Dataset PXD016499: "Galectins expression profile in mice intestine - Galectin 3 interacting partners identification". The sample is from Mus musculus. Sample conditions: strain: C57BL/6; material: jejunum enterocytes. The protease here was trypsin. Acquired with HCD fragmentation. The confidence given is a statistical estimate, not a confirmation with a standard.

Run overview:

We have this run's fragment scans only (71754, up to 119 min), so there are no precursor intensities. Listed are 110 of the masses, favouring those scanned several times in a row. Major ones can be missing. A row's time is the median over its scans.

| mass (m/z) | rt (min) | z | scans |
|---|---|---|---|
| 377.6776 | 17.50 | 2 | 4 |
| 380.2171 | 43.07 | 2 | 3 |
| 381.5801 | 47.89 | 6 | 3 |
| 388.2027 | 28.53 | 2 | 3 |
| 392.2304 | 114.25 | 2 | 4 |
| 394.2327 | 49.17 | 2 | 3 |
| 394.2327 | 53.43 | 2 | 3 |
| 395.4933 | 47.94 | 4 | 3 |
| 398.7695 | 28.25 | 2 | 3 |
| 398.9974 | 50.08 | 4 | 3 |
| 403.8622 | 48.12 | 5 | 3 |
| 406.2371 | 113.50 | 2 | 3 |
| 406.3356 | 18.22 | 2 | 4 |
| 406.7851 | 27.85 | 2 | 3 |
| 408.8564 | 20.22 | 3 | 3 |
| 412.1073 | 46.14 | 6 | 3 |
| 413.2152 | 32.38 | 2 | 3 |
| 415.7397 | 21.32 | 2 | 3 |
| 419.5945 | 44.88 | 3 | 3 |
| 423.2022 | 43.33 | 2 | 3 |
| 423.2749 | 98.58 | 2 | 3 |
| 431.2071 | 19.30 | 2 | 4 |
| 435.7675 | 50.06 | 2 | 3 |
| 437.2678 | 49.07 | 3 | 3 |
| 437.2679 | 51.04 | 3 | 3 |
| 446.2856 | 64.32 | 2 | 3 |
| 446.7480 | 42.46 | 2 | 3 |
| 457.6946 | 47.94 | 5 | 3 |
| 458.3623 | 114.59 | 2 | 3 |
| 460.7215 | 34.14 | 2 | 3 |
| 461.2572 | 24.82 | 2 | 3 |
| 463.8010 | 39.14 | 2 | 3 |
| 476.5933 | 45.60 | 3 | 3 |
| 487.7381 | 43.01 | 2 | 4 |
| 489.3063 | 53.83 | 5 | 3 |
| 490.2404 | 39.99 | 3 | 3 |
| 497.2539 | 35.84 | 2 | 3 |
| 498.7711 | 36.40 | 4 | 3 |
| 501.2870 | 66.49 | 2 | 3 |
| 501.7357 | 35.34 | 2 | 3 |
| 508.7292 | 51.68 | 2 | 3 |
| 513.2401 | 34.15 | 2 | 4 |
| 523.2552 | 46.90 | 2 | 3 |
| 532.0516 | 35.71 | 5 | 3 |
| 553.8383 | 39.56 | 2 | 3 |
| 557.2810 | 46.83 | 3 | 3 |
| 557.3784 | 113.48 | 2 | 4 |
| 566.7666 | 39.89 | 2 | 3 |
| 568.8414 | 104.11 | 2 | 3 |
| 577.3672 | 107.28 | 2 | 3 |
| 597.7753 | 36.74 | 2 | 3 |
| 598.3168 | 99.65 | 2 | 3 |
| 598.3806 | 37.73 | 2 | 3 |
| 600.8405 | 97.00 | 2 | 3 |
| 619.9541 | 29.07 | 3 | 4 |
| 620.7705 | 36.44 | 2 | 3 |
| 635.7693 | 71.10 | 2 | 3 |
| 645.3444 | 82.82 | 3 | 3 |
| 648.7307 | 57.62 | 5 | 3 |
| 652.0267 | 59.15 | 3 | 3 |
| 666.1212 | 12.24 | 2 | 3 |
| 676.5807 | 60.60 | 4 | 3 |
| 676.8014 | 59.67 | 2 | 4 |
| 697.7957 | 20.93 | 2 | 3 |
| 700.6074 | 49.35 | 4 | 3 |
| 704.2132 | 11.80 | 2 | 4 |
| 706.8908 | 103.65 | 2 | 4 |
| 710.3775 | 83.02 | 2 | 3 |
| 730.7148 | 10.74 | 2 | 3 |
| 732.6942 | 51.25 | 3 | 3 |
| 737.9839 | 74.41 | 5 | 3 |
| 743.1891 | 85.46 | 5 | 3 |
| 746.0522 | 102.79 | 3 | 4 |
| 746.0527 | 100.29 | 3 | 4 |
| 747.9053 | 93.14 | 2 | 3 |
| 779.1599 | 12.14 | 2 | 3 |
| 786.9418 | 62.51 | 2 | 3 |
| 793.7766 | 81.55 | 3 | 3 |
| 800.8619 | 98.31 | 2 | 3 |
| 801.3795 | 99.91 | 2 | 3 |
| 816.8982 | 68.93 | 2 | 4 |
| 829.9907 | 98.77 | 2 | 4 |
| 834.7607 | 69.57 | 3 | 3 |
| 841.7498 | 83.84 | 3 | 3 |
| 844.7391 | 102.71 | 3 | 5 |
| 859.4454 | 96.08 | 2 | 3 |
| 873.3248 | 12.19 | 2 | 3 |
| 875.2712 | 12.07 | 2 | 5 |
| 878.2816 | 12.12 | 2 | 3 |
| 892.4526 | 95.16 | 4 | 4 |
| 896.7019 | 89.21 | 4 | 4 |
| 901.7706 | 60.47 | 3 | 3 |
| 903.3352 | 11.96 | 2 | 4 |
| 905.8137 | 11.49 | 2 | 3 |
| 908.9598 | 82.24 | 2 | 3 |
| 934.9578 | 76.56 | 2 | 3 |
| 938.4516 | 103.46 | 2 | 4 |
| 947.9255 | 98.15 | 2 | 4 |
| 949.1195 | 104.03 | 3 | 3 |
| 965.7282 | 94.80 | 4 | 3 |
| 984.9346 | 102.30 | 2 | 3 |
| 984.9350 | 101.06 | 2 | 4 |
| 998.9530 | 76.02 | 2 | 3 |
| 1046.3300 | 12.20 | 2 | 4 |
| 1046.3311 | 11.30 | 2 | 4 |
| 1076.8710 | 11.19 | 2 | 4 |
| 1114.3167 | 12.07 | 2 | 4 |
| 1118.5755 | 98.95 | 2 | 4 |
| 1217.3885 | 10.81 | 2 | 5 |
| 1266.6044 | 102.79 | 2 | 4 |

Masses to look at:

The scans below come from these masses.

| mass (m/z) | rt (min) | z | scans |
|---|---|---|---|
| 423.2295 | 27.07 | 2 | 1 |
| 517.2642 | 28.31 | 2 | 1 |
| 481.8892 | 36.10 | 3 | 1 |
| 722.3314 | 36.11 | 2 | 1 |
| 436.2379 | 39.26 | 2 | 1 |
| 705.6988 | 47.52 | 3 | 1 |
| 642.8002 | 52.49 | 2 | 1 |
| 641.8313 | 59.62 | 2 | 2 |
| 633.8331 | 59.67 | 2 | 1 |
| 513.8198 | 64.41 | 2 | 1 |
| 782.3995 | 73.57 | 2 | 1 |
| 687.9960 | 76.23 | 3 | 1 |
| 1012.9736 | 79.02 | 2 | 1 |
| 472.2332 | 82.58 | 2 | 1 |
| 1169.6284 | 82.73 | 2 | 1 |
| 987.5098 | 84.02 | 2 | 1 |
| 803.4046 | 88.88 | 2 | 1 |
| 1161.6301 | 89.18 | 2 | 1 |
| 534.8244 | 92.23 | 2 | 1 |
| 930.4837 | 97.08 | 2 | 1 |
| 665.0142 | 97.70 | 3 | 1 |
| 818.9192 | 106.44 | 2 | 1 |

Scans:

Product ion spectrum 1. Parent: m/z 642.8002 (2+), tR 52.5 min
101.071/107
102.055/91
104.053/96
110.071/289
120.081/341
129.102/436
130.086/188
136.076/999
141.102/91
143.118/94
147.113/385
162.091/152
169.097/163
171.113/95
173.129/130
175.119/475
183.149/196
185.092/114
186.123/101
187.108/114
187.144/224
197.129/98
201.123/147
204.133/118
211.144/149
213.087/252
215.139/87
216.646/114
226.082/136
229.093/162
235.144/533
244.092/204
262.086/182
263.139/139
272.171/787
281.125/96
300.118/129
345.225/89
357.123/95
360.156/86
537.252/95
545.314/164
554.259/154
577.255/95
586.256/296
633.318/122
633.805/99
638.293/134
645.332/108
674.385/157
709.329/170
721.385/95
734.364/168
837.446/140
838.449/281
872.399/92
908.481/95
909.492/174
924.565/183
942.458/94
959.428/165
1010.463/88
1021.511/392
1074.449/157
Fragment annotation: 104.053 [imm M], 129.102 [y1-H2O], 130.086 [y1-NH3], 136.076 [imm Y], 147.113 [y1], 183.149 [a2], 186.123 [y2-H2O], 187.108 [y2-NH3], 204.133 [y2], 211.144 [b2], 300.118 [int. PDS], 537.252 [y4], 554.259 [y10-CH4SO^2], 577.255 [y10-H2O^2], 586.256 [y10^2], 633.805 [parent-H2O^2], 638.293 [y5], 645.332 [y6-CH4SO], 709.329 [y6], 872.399 [y7], 959.428 [y8], 1074.449 [y9]
Best candidate: LPDSYATWM[Oxidation]GK 0.99
Probably mixed in: ENMAYTVEGIR [z=2] - 175.119 [y1], 244.092 [b2], 345.225 [y3], 674.385 [y6], 837.446 [y7], 908.481 [y8]

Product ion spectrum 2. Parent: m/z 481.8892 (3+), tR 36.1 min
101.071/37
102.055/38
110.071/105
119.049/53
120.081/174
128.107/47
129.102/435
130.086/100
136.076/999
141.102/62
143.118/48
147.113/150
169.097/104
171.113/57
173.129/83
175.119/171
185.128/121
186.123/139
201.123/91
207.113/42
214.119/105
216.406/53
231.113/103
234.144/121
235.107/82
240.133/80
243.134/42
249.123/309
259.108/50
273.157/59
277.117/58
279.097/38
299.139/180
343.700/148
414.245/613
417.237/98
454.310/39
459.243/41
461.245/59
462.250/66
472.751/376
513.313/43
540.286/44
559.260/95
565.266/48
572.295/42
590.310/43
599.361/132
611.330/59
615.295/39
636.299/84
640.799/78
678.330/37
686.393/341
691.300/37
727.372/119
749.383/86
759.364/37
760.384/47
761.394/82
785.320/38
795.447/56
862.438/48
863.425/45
Fragment annotation: 101.071 [imm Q], 102.055 [imm E], 110.071 [imm H], 120.081 [imm F], 129.102 [y1-H2O], 130.086 [y1-NH3], 136.076 [imm Y], 147.113 [y1], 234.144 [y2], 299.139 [a2], 462.250 [y4], 559.260 [y9^2], 572.295 [y5-H2O], 590.310 [y5], 640.799 [y10^2], 727.372 [y6]
Best candidate: YYDFQHQEVSK 0.99

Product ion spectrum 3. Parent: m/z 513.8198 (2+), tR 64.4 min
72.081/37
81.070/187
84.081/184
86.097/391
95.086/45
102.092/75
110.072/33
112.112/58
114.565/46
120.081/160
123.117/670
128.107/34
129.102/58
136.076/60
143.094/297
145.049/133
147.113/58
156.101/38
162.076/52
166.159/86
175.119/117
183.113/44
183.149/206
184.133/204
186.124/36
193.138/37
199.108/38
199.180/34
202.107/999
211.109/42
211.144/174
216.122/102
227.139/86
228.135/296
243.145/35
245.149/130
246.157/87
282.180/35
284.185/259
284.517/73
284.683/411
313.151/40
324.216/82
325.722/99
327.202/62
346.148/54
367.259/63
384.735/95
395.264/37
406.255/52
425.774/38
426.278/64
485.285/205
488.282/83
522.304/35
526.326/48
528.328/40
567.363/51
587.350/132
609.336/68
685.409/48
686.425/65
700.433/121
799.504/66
Fragment annotation: 72.081 [imm V], 86.097 [imm L/I], 175.119 [y1], 211.109 [b2-NH3], 228.135 [b2], 246.157 [y2], 327.202 [b3], 488.282 [y4], 587.350 [y5], 700.433 [y6], 799.504 [y7]
Best candidate: INVLVLEAR 0.99

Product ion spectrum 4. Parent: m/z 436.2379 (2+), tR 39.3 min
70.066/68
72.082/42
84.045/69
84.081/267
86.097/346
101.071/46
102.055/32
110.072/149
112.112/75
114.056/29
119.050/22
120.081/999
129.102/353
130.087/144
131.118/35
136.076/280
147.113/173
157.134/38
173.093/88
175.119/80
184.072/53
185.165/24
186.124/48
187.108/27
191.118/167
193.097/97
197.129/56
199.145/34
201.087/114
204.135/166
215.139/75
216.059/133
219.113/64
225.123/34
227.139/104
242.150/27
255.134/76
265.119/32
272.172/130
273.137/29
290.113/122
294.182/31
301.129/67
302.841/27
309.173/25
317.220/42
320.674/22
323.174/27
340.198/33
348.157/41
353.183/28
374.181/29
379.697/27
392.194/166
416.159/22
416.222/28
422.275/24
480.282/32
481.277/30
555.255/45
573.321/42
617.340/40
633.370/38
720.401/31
Fragment annotation: 84.081 [imm K-NH3], 86.097 [imm L/I], 110.072 [imm H], 112.112 [a1], 129.102 [y1-H2O], 130.087 [y1-NH3], 136.076 [imm Y], 147.113 [y1], 186.124 [y2-H2O], 187.108 [y2-NH3], 204.135 [y2], 227.139 [a2], 255.134 [b2], 309.173 [y5^2], 317.220 [y3], 374.181 [b3-H2O], 392.194 [b3], 416.159 [int. DHY], 480.282 [y4], 555.255 [b4], 617.340 [y5]
Best candidate: [Delta:H(2)C(2)]-IDHYLGK 0.85

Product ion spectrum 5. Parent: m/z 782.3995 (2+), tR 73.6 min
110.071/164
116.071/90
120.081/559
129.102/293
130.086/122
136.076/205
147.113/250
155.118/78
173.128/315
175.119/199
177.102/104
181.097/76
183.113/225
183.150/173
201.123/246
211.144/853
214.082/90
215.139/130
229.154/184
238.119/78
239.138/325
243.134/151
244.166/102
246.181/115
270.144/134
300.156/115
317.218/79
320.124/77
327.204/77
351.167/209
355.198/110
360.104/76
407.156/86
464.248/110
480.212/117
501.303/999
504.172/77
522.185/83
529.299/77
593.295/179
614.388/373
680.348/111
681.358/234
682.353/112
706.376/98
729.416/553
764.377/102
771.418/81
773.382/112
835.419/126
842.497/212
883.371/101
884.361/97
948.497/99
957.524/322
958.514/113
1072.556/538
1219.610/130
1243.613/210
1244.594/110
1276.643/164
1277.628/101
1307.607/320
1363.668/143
Fragment annotation: 120.081 [imm F], 129.102 [y1-H2O], 130.086 [y1-NH3], 147.113 [y1], 173.128 [a2], 183.113 [b2-H2O], 183.150 [int. LP-CO], 201.123 [b2], 211.144 [int. LP], 229.154 [y2-NH3], 246.181 [y2], 270.144 [b3-H2O], 317.218 [y3], 320.124 [int. GFD], 355.198 [int. PSAV], 407.156 [int. SGFD], 501.303 [y5], 614.388 [y6], 729.416 [y7], 842.497 [y8], 957.524 [y9], 1072.556 [y10], 1219.610 [y11], 1276.643 [y12], 1363.668 [y13]
Best candidate: LSSGFDDIDLPSAVK 0.99

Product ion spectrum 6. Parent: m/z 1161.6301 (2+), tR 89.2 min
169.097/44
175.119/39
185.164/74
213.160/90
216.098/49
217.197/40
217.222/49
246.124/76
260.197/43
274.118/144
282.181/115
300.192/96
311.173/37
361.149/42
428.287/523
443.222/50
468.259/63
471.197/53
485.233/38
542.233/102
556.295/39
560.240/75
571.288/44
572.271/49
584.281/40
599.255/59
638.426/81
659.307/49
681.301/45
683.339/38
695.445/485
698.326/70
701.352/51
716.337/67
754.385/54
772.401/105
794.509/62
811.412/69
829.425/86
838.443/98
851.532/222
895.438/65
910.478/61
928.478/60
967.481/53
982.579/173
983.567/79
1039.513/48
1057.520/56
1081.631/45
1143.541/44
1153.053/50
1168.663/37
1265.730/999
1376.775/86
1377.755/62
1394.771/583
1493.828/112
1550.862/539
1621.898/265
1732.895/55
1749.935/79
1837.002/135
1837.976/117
Fragment annotation: 169.097 [int. PA], 185.164 [a2], 213.160 [b2], 216.098 [int. SQ], 246.124 [int. SW-CO], 260.197 [y2], 274.118 [int. SW], 282.181 [b3-H2O], 300.192 [b3], 311.173 [int. GVGP], 361.149 [int. SWS], 428.287 [y4], 468.259 [b4-H2O], 571.288 [int. PSVMGV], 638.426 [y6], 683.339 [b6-H2O], 695.445 [y7], 701.352 [b6], 754.385 [b7-H2O], 772.401 [b7], 794.509 [y8], 811.412 [b8-H2O], 829.425 [b8], 851.532 [y9], 910.478 [b9-H2O], 928.478 [b9], 982.579 [y10], 1039.513 [b10-H2O], 1057.520 [b10], 1081.631 [y11], 1168.663 [y12], 1265.730 [y13], 1376.775 [y14-H2O], 1377.755 [y14-NH3], 1394.771 [y14], 1493.828 [y15], 1550.862 [y16], 1621.898 [y17], 1749.935 [y18], 1837.002 [y19]
Best candidate: IVSWSQAGVEPSVMGVGPIPAIK 0.99

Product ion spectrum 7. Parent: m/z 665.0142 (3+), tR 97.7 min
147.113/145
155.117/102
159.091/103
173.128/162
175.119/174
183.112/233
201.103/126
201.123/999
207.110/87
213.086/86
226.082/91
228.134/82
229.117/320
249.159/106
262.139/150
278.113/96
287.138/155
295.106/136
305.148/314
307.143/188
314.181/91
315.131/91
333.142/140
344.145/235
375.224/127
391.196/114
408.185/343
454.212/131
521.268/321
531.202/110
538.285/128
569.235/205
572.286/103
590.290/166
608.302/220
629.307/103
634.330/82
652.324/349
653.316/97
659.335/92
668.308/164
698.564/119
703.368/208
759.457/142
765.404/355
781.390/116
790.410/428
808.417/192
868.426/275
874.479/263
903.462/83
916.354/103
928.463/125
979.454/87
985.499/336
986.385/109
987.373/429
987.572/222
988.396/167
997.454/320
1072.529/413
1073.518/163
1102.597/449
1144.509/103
Fragment annotation: 147.113 [y1], 262.139 [y2], 295.106 [b2], 375.224 [y3], 391.196 [int. YIN], 408.185 [b3], 521.268 [b4], 538.285 [y4], 590.290 [b5-H2O], 608.302 [b5], 634.330 [y5-H2O], 652.324 [y5], 659.335 [parent-NH3^3], 703.368 [b6-H2O], 765.404 [y6], 790.410 [b7-H2O], 808.417 [b7], 928.463 [y7], 985.499 [y8], 1072.529 [y9]
Best candidate: [Acetyl]-DHLLSISLSGYINYLDK 0.85

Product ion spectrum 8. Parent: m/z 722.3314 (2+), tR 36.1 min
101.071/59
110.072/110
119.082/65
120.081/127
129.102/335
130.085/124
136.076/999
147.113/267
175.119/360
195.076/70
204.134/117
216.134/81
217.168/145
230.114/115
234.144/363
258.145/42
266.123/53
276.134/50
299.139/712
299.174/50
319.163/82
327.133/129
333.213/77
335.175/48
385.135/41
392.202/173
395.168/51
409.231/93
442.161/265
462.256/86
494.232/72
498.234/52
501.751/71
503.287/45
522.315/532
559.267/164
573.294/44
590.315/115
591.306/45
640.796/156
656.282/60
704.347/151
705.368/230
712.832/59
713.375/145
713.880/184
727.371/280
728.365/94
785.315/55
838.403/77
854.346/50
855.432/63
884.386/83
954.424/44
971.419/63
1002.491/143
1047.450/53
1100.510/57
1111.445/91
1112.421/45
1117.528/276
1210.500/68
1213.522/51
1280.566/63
The same neutral mass as scan 2, at another charge and at about the same time. Shared peaks include that scan's y1, y2, y4, y5, y6, y9^2 and y10^2.
Fragment annotation: 101.071 [imm Q], 110.072 [imm H], 120.081 [imm F], 129.102 [y1-H2O], 130.085 [y1-NH3], 136.076 [imm Y], 147.113 [y1], 216.134 [y2-H2O], 234.144 [y2], 266.123 [int. QH], 276.134 [int. FQ], 299.139 [a2], 327.133 [b2], 333.213 [y3], 395.168 [int. HQE], 442.161 [b3], 462.256 [y4], 494.232 [int. HQEV], 501.751 [y8^2], 559.267 [y9^2], 573.294 [y5-NH3], 590.315 [y5], 640.796 [y10^2], 727.371 [y6], 838.403 [y7-NH3], 854.346 [b6], 855.432 [y7], 1002.491 [y8], 1100.510 [y9-NH3], 1111.445 [b8], 1117.528 [y9]
Best candidate: YYDFQHQEVSK 0.99

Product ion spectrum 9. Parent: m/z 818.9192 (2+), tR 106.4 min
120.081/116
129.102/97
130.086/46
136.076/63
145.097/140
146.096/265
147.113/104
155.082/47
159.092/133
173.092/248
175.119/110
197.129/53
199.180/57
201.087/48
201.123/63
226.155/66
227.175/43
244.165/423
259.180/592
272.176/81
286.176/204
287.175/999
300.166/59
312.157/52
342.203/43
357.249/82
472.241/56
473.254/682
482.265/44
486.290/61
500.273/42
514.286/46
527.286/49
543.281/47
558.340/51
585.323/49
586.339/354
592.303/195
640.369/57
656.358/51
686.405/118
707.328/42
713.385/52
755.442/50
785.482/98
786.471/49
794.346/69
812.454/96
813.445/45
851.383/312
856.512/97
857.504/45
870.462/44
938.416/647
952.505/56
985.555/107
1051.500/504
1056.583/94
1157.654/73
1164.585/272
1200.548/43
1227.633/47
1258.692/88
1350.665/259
Fragment annotation: 120.081 [imm F], 159.092 [imm W], 175.119 [y1], 199.180 [int. LL-CO], 201.123 [int. LS], 227.175 [int. LL], 259.180 [a2], 287.175 [b2], 473.254 [b3], 558.340 [a4], 586.339 [b4], 592.303 [y5], 707.328 [y6], 851.383 [y8], 938.416 [y9], 1051.500 [y10], 1164.585 [y11], 1350.665 [y12]
Best candidate: [Delta:H(2)C(2)]-IFWLLSGSDSQTTR 0.85

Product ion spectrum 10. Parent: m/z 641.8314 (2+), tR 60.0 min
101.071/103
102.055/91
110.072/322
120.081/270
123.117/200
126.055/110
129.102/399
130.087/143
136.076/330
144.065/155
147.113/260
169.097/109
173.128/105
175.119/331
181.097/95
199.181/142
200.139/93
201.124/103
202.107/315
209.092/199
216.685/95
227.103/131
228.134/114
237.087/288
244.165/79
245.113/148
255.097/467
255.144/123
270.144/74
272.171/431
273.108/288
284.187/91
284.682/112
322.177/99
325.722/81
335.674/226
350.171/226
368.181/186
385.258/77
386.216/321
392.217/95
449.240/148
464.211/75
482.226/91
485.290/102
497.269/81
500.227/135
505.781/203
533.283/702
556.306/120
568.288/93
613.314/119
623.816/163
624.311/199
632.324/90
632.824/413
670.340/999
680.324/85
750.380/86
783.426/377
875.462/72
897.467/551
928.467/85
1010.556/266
Fragment annotation: 102.055 [imm E], 110.072 [imm H], 120.081 [imm F], 144.065 [a1], 175.119 [y1], 200.139 [int. LN-CO], 228.134 [int. LN], 245.113 [a2], 255.097 [b2-H2O], 255.144 [y2-NH3], 272.171 [y2], 273.108 [b2], 335.674 [y5^2], 368.181 [b3-H2O], 386.216 [y3], 392.217 [y6^2], 449.240 [y7^2], 482.226 [b4-H2O], 497.269 [y8-NH3^2], 505.781 [y8^2], 533.283 [y4], 556.306 [y9^2], 613.314 [b5], 632.824 [parent-H2O^2], 670.340 [y5], 750.380 [b6], 783.426 [y6], 897.467 [y7], 1010.556 [y8]
Best candidate: [Acetyl]-ETLNLHFNPR 0.90

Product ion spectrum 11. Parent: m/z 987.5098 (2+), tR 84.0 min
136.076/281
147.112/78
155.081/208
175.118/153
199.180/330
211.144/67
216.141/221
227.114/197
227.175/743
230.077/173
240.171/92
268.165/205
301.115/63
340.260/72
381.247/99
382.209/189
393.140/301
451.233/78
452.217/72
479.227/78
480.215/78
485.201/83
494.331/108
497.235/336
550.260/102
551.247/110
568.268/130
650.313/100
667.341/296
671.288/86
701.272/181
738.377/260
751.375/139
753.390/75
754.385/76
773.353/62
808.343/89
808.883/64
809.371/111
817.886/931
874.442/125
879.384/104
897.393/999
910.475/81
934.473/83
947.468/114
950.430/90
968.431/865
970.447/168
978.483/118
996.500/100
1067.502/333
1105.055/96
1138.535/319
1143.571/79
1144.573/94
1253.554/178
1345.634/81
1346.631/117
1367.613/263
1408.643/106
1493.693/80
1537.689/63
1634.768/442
Fragment annotation: 155.081 [int. PG], 199.180 [a2], 211.144 [int. IP], 227.114 [y2], 227.175 [b2], 230.077 [int. ND], 268.165 [int. IPG], 301.115 [int. NDA], 340.260 [b3], 381.247 [int. LIPG], 382.209 [int. PGIN], 485.201 [y4], 494.331 [b5], 497.235 [int. PGIND], 671.288 [int. PVTDEE], 701.272 [y6], 808.883 [y16-H2O^2], 809.371 [y16-NH3^2], 817.886 [y16^2], 879.384 [y8-H2O], 897.393 [y8], 934.473 [b18-NH3^2], 950.430 [y9-H2O], 968.431 [y9], 1067.502 [y10], 1138.535 [y11], 1253.554 [y12], 1367.613 [y13], 1634.768 [y16]
Best candidate: ILIPGINDAVAPVTDEEHA 0.99

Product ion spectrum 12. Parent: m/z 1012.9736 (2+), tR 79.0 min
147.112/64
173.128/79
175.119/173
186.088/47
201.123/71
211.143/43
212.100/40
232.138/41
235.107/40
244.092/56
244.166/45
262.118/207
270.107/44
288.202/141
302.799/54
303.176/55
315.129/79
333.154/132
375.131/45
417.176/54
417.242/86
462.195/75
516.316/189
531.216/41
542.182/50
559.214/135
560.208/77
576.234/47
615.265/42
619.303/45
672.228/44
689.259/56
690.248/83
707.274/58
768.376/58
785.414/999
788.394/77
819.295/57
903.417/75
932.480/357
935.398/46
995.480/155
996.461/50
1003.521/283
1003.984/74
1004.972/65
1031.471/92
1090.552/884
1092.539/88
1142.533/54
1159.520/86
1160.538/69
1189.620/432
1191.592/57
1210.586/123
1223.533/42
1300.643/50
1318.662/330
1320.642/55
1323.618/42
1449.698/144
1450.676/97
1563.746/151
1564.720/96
Fragment annotation: 175.119 [y1], 186.088 [int. NA], 244.092 [int. EN], 262.118 [b2], 270.107 [int. PGD], 288.202 [y2], 315.129 [int. NAE], 333.154 [b3], 375.131 [int. ENM], 417.176 [int. FPGD], 417.242 [y3], 462.195 [b4], 516.316 [y4], 559.214 [b5-NH3], 576.234 [b5], 690.248 [b6-NH3], 707.274 [b6], 785.414 [y7], 819.295 [b7-NH3], 932.480 [y8], 935.398 [b8], 1003.521 [y9], 1090.552 [y10], 1189.620 [y11], 1300.643 [y12-H2O], 1318.662 [y12], 1449.698 [y13], 1563.746 [y14]
Best candidate: FNAENMEVSAFPGDVEIR 0.99

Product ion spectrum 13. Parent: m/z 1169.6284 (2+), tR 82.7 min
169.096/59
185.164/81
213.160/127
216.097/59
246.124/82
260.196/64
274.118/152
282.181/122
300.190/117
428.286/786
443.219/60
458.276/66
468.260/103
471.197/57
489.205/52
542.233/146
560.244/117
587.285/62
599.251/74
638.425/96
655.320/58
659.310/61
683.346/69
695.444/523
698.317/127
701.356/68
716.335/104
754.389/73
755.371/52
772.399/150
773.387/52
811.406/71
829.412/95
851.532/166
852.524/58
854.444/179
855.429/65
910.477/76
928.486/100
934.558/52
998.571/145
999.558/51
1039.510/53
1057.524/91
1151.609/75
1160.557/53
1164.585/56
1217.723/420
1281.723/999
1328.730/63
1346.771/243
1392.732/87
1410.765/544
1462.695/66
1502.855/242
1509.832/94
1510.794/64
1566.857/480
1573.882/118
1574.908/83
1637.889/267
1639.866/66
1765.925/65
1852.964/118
Against scan 6, this peptide measures about 16.00 Da heavier. The peaks in common include that scan's b8, b9, b10, y2, y4, y6, y7 and y9. Shifted by that mass: scan 6's y10 to 998.571, y13 to 1281.723, y14 to 1410.765, y15 to 1509.832, y16 to 1566.857.
Fragment annotation: 169.096 [int. PA], 185.164 [a2], 213.160 [b2], 216.097 [int. SQ], 246.124 [int. SW-CO], 260.196 [y2], 274.118 [int. SW], 282.181 [b3-H2O], 300.190 [b3], 428.286 [y4], 468.260 [b4-H2O], 489.205 [int. SWSQ], 587.285 [int. PSVM[Oxidation]GV], 638.425 [y6], 683.346 [b6-H2O], 695.444 [y7], 701.356 [b6], 754.389 [b7-H2O], 755.371 [b7-NH3], 772.399 [b7], 811.406 [b8-H2O], 829.412 [b8], 851.532 [y9], 910.477 [b9-H2O], 928.486 [b9], 998.571 [y10], 1039.510 [b10-H2O], 1057.524 [b10], 1217.723 [y13-CH4SO], 1281.723 [y13], 1346.771 [y14-CH4SO], 1392.732 [y14-H2O], 1410.765 [y14], 1502.855 [y16-CH4SO], 1509.832 [y15], 1566.857 [y16], 1573.882 [y17-CH4SO], 1637.889 [y17], 1765.925 [y18], 1852.964 [y19]
Best candidate: IVSWSQAGVEPSVM[Oxidation]GVGPIPAIK 0.99

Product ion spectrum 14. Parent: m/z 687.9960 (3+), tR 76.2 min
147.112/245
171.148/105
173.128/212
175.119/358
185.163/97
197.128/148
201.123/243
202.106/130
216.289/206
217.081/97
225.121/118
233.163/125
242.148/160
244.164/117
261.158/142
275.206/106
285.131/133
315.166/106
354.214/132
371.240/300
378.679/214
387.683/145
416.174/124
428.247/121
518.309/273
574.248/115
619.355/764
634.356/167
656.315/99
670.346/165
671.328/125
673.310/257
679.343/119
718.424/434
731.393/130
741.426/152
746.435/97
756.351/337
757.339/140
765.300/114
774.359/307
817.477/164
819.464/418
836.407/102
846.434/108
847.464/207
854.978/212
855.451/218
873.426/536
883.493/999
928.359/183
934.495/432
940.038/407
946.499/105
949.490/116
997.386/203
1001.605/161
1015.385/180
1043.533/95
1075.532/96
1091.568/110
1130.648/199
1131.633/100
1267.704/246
Fragment annotation: 175.119 [y1], 285.131 [b2], 354.214 [y3-NH3], 371.240 [y3], 416.174 [b3], 518.309 [y4], 619.355 [y5], 718.424 [y6], 765.300 [b6], 847.464 [y7], 928.359 [b7], 934.495 [y8], 997.386 [b8-H2O], 1015.385 [b8]
Best candidate: FHMYEGYSLSEVTFPVR 0.99
Probably mixed in: SKDDQVTVIGAGVTLHEALAAAESLKK [z=4] - 147.112 [y1], 275.206 [y2], 574.248 [b5], 673.310 [b6], 746.435 [y7], 774.359 [b7], 817.477 [y8], 873.426 [b8], 1043.533 [b10], 1267.704 [y12]

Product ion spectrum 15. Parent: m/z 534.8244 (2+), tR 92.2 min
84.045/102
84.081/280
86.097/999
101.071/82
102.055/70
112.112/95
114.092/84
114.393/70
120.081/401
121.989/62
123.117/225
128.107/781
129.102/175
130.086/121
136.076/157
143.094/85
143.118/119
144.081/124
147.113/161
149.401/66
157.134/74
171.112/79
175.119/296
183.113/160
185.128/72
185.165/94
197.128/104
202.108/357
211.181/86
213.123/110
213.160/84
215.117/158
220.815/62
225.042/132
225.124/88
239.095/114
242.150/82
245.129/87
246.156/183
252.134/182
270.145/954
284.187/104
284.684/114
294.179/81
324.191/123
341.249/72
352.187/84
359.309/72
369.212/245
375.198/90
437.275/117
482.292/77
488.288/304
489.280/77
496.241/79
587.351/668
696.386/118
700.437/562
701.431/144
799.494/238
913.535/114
Compared with scan 3, this peptide measures about 42.01 Da heavier. The peaks in common include scan 3's y1, y2, y4, y5, y6 and y7. Shifted by that mass: scan 3's b2 to 270.145, b3 to 369.212.
Fragment annotation: 84.045 [imm E-H2O], 86.097 [imm L/I], 102.055 [imm E], 128.107 [a1], 175.119 [y1], 185.165 [int. VL-CO], 213.160 [int. VL], 242.150 [a2], 246.156 [y2], 252.134 [b2-H2O], 270.145 [b2], 294.179 [y5^2], 352.187 [b3-NH3], 369.212 [b3], 375.198 [y3], 482.292 [b4], 488.288 [y4], 587.351 [y5], 700.437 [y6], 799.494 [y7], 913.535 [y8]
Best candidate: [Acetyl]-INVLVLEAR 0.85

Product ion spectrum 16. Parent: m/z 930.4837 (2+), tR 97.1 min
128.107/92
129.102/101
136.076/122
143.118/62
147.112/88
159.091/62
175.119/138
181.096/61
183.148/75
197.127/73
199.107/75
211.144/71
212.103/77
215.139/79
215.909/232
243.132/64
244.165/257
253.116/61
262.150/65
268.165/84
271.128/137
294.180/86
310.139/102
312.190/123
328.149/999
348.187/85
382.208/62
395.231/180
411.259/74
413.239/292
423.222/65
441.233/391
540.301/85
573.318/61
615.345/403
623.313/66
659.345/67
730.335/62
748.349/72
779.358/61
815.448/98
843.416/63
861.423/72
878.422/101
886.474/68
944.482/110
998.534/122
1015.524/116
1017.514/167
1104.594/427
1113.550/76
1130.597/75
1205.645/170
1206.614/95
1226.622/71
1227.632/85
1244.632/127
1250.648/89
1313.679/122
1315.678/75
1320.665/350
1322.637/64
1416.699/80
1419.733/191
Fragment annotation: 128.107 [a1], 129.102 [y1-H2O], 136.076 [imm Y], 147.112 [y1], 181.096 [int. TP-H2O], 183.148 [int. LP-CO], 199.107 [int. TP], 211.144 [int. LP], 243.132 [a2], 244.165 [y2], 253.116 [b2-H2O], 271.128 [b2], 310.139 [b3-H2O], 328.149 [b3], 413.239 [a4], 423.222 [b4-H2O], 441.233 [b4], 540.301 [b5], 573.318 [y5], 1104.594 [y10], 1205.645 [y11], 1320.665 [y12], 1419.733 [y13]
Best candidate: [Acetyl]-LDGLVDTPTGYIESLPK 0.70

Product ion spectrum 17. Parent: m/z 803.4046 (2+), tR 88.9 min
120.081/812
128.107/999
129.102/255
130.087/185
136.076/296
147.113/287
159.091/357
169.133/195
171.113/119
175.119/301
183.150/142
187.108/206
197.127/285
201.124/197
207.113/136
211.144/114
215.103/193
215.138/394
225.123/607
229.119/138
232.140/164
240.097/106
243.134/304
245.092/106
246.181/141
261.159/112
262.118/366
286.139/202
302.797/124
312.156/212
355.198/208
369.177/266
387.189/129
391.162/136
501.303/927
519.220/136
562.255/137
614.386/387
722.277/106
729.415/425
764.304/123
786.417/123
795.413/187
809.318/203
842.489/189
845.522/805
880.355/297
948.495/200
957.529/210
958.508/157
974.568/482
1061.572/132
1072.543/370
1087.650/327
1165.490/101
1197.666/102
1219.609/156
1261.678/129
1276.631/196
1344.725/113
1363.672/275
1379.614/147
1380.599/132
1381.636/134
Against scan 5, the neutral mass is about 42.01 Da heavier. Shared peaks include scan 5's y6, y7, y8, y9, y10, y11, y12 and y13. Shifted by that mass: scan 5's b2 to 243.134.
Fragment annotation: 120.081 [imm F], 128.107 [a1], 129.102 [y1-H2O], 130.087 [y1-NH3], 147.113 [y1], 171.113 [int. AV], 183.150 [int. LP-CO], 201.124 [int. DI-CO], 211.144 [int. LP], 215.138 [a2], 225.123 [b2-H2O], 229.119 [int. DI], 243.134 [b2], 246.181 [y2], 312.156 [b3-H2O], 355.198 [int. PSAV], 369.177 [b4-H2O], 387.189 [b4], 501.303 [y5], 614.386 [y6], 729.415 [y7], 764.304 [b7], 842.489 [y8], 957.529 [y9], 1072.543 [y10], 1219.609 [y11], 1276.631 [y12], 1363.672 [y13]
Best candidate: [Acetyl]-LSSGFDDIDLPSAVK 0.85

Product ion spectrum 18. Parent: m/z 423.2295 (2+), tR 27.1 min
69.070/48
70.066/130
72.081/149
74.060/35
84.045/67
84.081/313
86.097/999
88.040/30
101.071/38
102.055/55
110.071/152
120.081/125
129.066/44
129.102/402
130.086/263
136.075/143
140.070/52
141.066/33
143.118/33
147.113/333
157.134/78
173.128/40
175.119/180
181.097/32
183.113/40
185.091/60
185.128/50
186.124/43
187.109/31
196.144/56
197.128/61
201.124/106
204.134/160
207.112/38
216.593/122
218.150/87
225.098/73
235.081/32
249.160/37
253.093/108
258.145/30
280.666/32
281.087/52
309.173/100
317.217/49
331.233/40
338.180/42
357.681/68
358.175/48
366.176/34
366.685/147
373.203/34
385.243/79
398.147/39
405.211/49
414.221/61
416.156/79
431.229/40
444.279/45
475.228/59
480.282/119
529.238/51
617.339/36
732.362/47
Against scan 4, this peptide measures about 26.02 Da lighter. Recurring here: that scan's y1, y2, y3, y4, y5 and y5^2. Shifted by that mass: that scan's b3 to 366.176, b4 to 529.238.
Fragment annotation: 84.081 [imm K-NH3], 86.097 [imm L/I], 88.040 [imm D], 110.071 [imm H], 129.102 [y1-H2O], 130.086 [y1-NH3], 136.075 [imm Y], 147.113 [y1], 186.124 [y2-H2O], 187.109 [y2-NH3], 201.124 [a2], 204.134 [y2], 225.098 [int. DH-CO], 253.093 [int. DH], 309.173 [y5^2], 317.217 [y3], 338.180 [a3], 357.681 [y6-H2O^2], 358.175 [y6-NH3^2], 366.176 [b3], 366.685 [y6^2], 414.221 [parent-H2O^2], 416.156 [int. DHY], 480.282 [y4], 529.238 [b4], 617.339 [y5], 732.362 [y6]
Best candidate: IDHYLGK 0.99

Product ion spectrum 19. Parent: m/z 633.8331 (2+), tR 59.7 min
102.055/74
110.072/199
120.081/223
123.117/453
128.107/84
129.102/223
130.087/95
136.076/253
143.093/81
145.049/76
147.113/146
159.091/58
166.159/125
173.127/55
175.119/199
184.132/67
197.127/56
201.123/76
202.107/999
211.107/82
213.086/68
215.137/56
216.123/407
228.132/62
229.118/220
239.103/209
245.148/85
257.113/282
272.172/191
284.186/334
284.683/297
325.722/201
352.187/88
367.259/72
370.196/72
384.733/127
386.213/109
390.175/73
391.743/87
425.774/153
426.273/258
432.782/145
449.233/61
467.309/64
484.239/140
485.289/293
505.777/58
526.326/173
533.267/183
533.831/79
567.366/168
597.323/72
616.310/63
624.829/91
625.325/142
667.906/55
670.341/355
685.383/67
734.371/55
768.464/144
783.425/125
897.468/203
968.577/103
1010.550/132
Relative to scan 10, this peptide measures about 16.00 Da lighter. Shared peaks include that scan's y2, y3, y5, y6, y7, y7^2, y8 and y8^2. Moved by the same mass: scan 10's b2 to 257.113, b5 to 597.323.
Fragment annotation: 102.055 [imm E], 110.072 [imm H], 120.081 [imm F], 175.119 [y1], 229.118 [a2], 239.103 [b2-H2O], 257.113 [b2], 272.172 [y2], 352.187 [b3-H2O], 370.196 [b3], 386.213 [y3], 449.233 [y7^2], 484.239 [b4], 505.777 [y8^2], 597.323 [b5], 624.829 [parent-H2O^2], 670.341 [y5], 783.425 [y6], 897.468 [y7], 1010.550 [y8]
Best candidate: [Delta:H(2)C(2)]-ETLNLHFNPR 0.85

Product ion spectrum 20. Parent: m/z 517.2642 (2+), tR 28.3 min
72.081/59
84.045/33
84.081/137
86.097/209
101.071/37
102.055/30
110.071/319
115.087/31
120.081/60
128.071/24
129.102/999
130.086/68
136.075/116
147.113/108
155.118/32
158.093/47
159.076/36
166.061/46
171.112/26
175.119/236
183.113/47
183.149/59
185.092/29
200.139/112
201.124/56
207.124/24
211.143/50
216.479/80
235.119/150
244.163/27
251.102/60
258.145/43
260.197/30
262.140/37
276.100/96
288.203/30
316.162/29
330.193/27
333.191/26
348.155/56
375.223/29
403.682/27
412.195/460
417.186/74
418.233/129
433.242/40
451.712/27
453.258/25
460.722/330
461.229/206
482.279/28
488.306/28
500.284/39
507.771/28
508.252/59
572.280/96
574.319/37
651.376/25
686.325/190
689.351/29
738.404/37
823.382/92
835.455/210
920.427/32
Fragment annotation: 86.097 [imm L/I], 110.071 [imm H], 120.081 [imm F], 136.075 [imm Y], 158.093 [y1-NH3], 175.119 [y1], 183.149 [a2], 207.124 [int. PH-CO], 211.143 [b2], 235.119 [int. PH], 330.193 [b3-H2O], 403.682 [y6-NH3^2], 412.195 [y6^2], 451.712 [y7-H2O^2], 460.722 [y7^2], 572.280 [y4], 686.325 [y5], 823.382 [y6], 920.427 [y7]
Best candidate: IPHNSFYR 0.99

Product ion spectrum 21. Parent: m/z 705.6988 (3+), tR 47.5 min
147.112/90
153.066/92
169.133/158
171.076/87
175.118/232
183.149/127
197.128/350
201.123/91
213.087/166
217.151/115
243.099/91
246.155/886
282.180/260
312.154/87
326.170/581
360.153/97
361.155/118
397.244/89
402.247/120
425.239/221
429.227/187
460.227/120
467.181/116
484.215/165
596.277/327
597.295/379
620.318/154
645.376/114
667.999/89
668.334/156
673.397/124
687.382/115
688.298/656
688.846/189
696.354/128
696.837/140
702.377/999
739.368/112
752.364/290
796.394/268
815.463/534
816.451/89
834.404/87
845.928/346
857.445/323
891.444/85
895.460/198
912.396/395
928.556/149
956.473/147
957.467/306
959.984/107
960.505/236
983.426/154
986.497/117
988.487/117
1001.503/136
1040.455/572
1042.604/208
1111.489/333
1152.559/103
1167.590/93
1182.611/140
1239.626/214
Fragment annotation: 169.133 [a2], 175.118 [y1], 197.128 [b2], 326.170 [b3], 397.244 [a4], 402.247 [y3], 425.239 [b4], 429.227 [y7^2], 620.318 [y11^2], 688.846 [y12^2], 739.368 [y13^2], 796.394 [y14^2], 845.928 [y15^2], 857.445 [y7], 895.460 [y16^2], 959.984 [y17^2], 986.497 [y8], 988.487 [y18^2], 1182.611 [y10], 1239.626 [y11]
Best candidate: [Delta:H(2)C(2)]-LGEVVNTHGPVEPDKDNIR 0.75

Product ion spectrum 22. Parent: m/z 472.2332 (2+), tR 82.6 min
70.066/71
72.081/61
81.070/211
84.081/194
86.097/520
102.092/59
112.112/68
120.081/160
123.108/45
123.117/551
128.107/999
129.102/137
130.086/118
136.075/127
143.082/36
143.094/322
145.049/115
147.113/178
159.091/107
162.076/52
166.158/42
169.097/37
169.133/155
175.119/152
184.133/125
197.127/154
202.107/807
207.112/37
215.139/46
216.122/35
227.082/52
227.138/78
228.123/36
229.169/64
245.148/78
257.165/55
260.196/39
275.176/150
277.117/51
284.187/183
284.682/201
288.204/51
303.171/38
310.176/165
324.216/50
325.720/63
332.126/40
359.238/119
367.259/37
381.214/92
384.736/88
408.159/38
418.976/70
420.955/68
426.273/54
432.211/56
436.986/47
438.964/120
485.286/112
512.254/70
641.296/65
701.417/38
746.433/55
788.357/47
Fragment annotation: 84.081 [imm K-NH3], 86.097 [imm L/I], 120.081 [imm F], 128.107 [a1], 129.102 [y1-H2O], 130.086 [y1-NH3], 136.075 [imm Y], 147.113 [y1], 275.176 [a2], 303.171 [b2], 310.176 [y2], 332.126 [int. EMA], 381.214 [y3], 408.159 [int. FEM], 432.211 [b3], 512.254 [y4], 641.296 [y5], 788.357 [y6]
Best candidate: [Acetyl]-LFEMAYK 0.75

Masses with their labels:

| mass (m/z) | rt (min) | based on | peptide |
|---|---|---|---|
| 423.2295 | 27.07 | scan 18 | IDHYLGK |
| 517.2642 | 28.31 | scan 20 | IPHNSFYR |
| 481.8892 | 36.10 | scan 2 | YYDFQHQEVSK |
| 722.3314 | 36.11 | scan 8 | YYDFQHQEVSK |
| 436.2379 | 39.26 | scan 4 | [Delta:H(2)C(2)]-IDHYLGK |
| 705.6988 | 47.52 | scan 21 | [Delta:H(2)C(2)]-LGEVVNTHGPVEPDKDNIR (uncertain) |
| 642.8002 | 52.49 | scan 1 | LPDSYATWM[Oxidation]GK |
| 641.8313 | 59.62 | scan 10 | [Acetyl]-ETLNLHFNPR |
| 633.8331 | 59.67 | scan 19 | [Delta:H(2)C(2)]-ETLNLHFNPR |
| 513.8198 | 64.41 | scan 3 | INVLVLEAR |
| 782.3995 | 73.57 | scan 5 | LSSGFDDIDLPSAVK |
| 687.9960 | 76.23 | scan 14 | FHMYEGYSLSEVTFPVR |
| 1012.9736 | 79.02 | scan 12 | FNAENMEVSAFPGDVEIR |
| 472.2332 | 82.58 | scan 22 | [Acetyl]-LFEMAYK (uncertain) |
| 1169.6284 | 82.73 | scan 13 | IVSWSQAGVEPSVM[Oxidation]GVGPIPAIK |
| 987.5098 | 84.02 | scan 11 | ILIPGINDAVAPVTDEEHA |
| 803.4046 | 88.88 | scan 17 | [Acetyl]-LSSGFDDIDLPSAVK |
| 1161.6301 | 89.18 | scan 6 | IVSWSQAGVEPSVMGVGPIPAIK |
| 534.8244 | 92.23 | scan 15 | [Acetyl]-INVLVLEAR |
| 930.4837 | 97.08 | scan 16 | [Acetyl]-LDGLVDTPTGYIESLPK (uncertain) |
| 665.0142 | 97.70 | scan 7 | [Acetyl]-DHLLSISLSGYINYLDK |
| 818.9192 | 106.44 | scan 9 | [Delta:H(2)C(2)]-IFWLLSGSDSQTTR |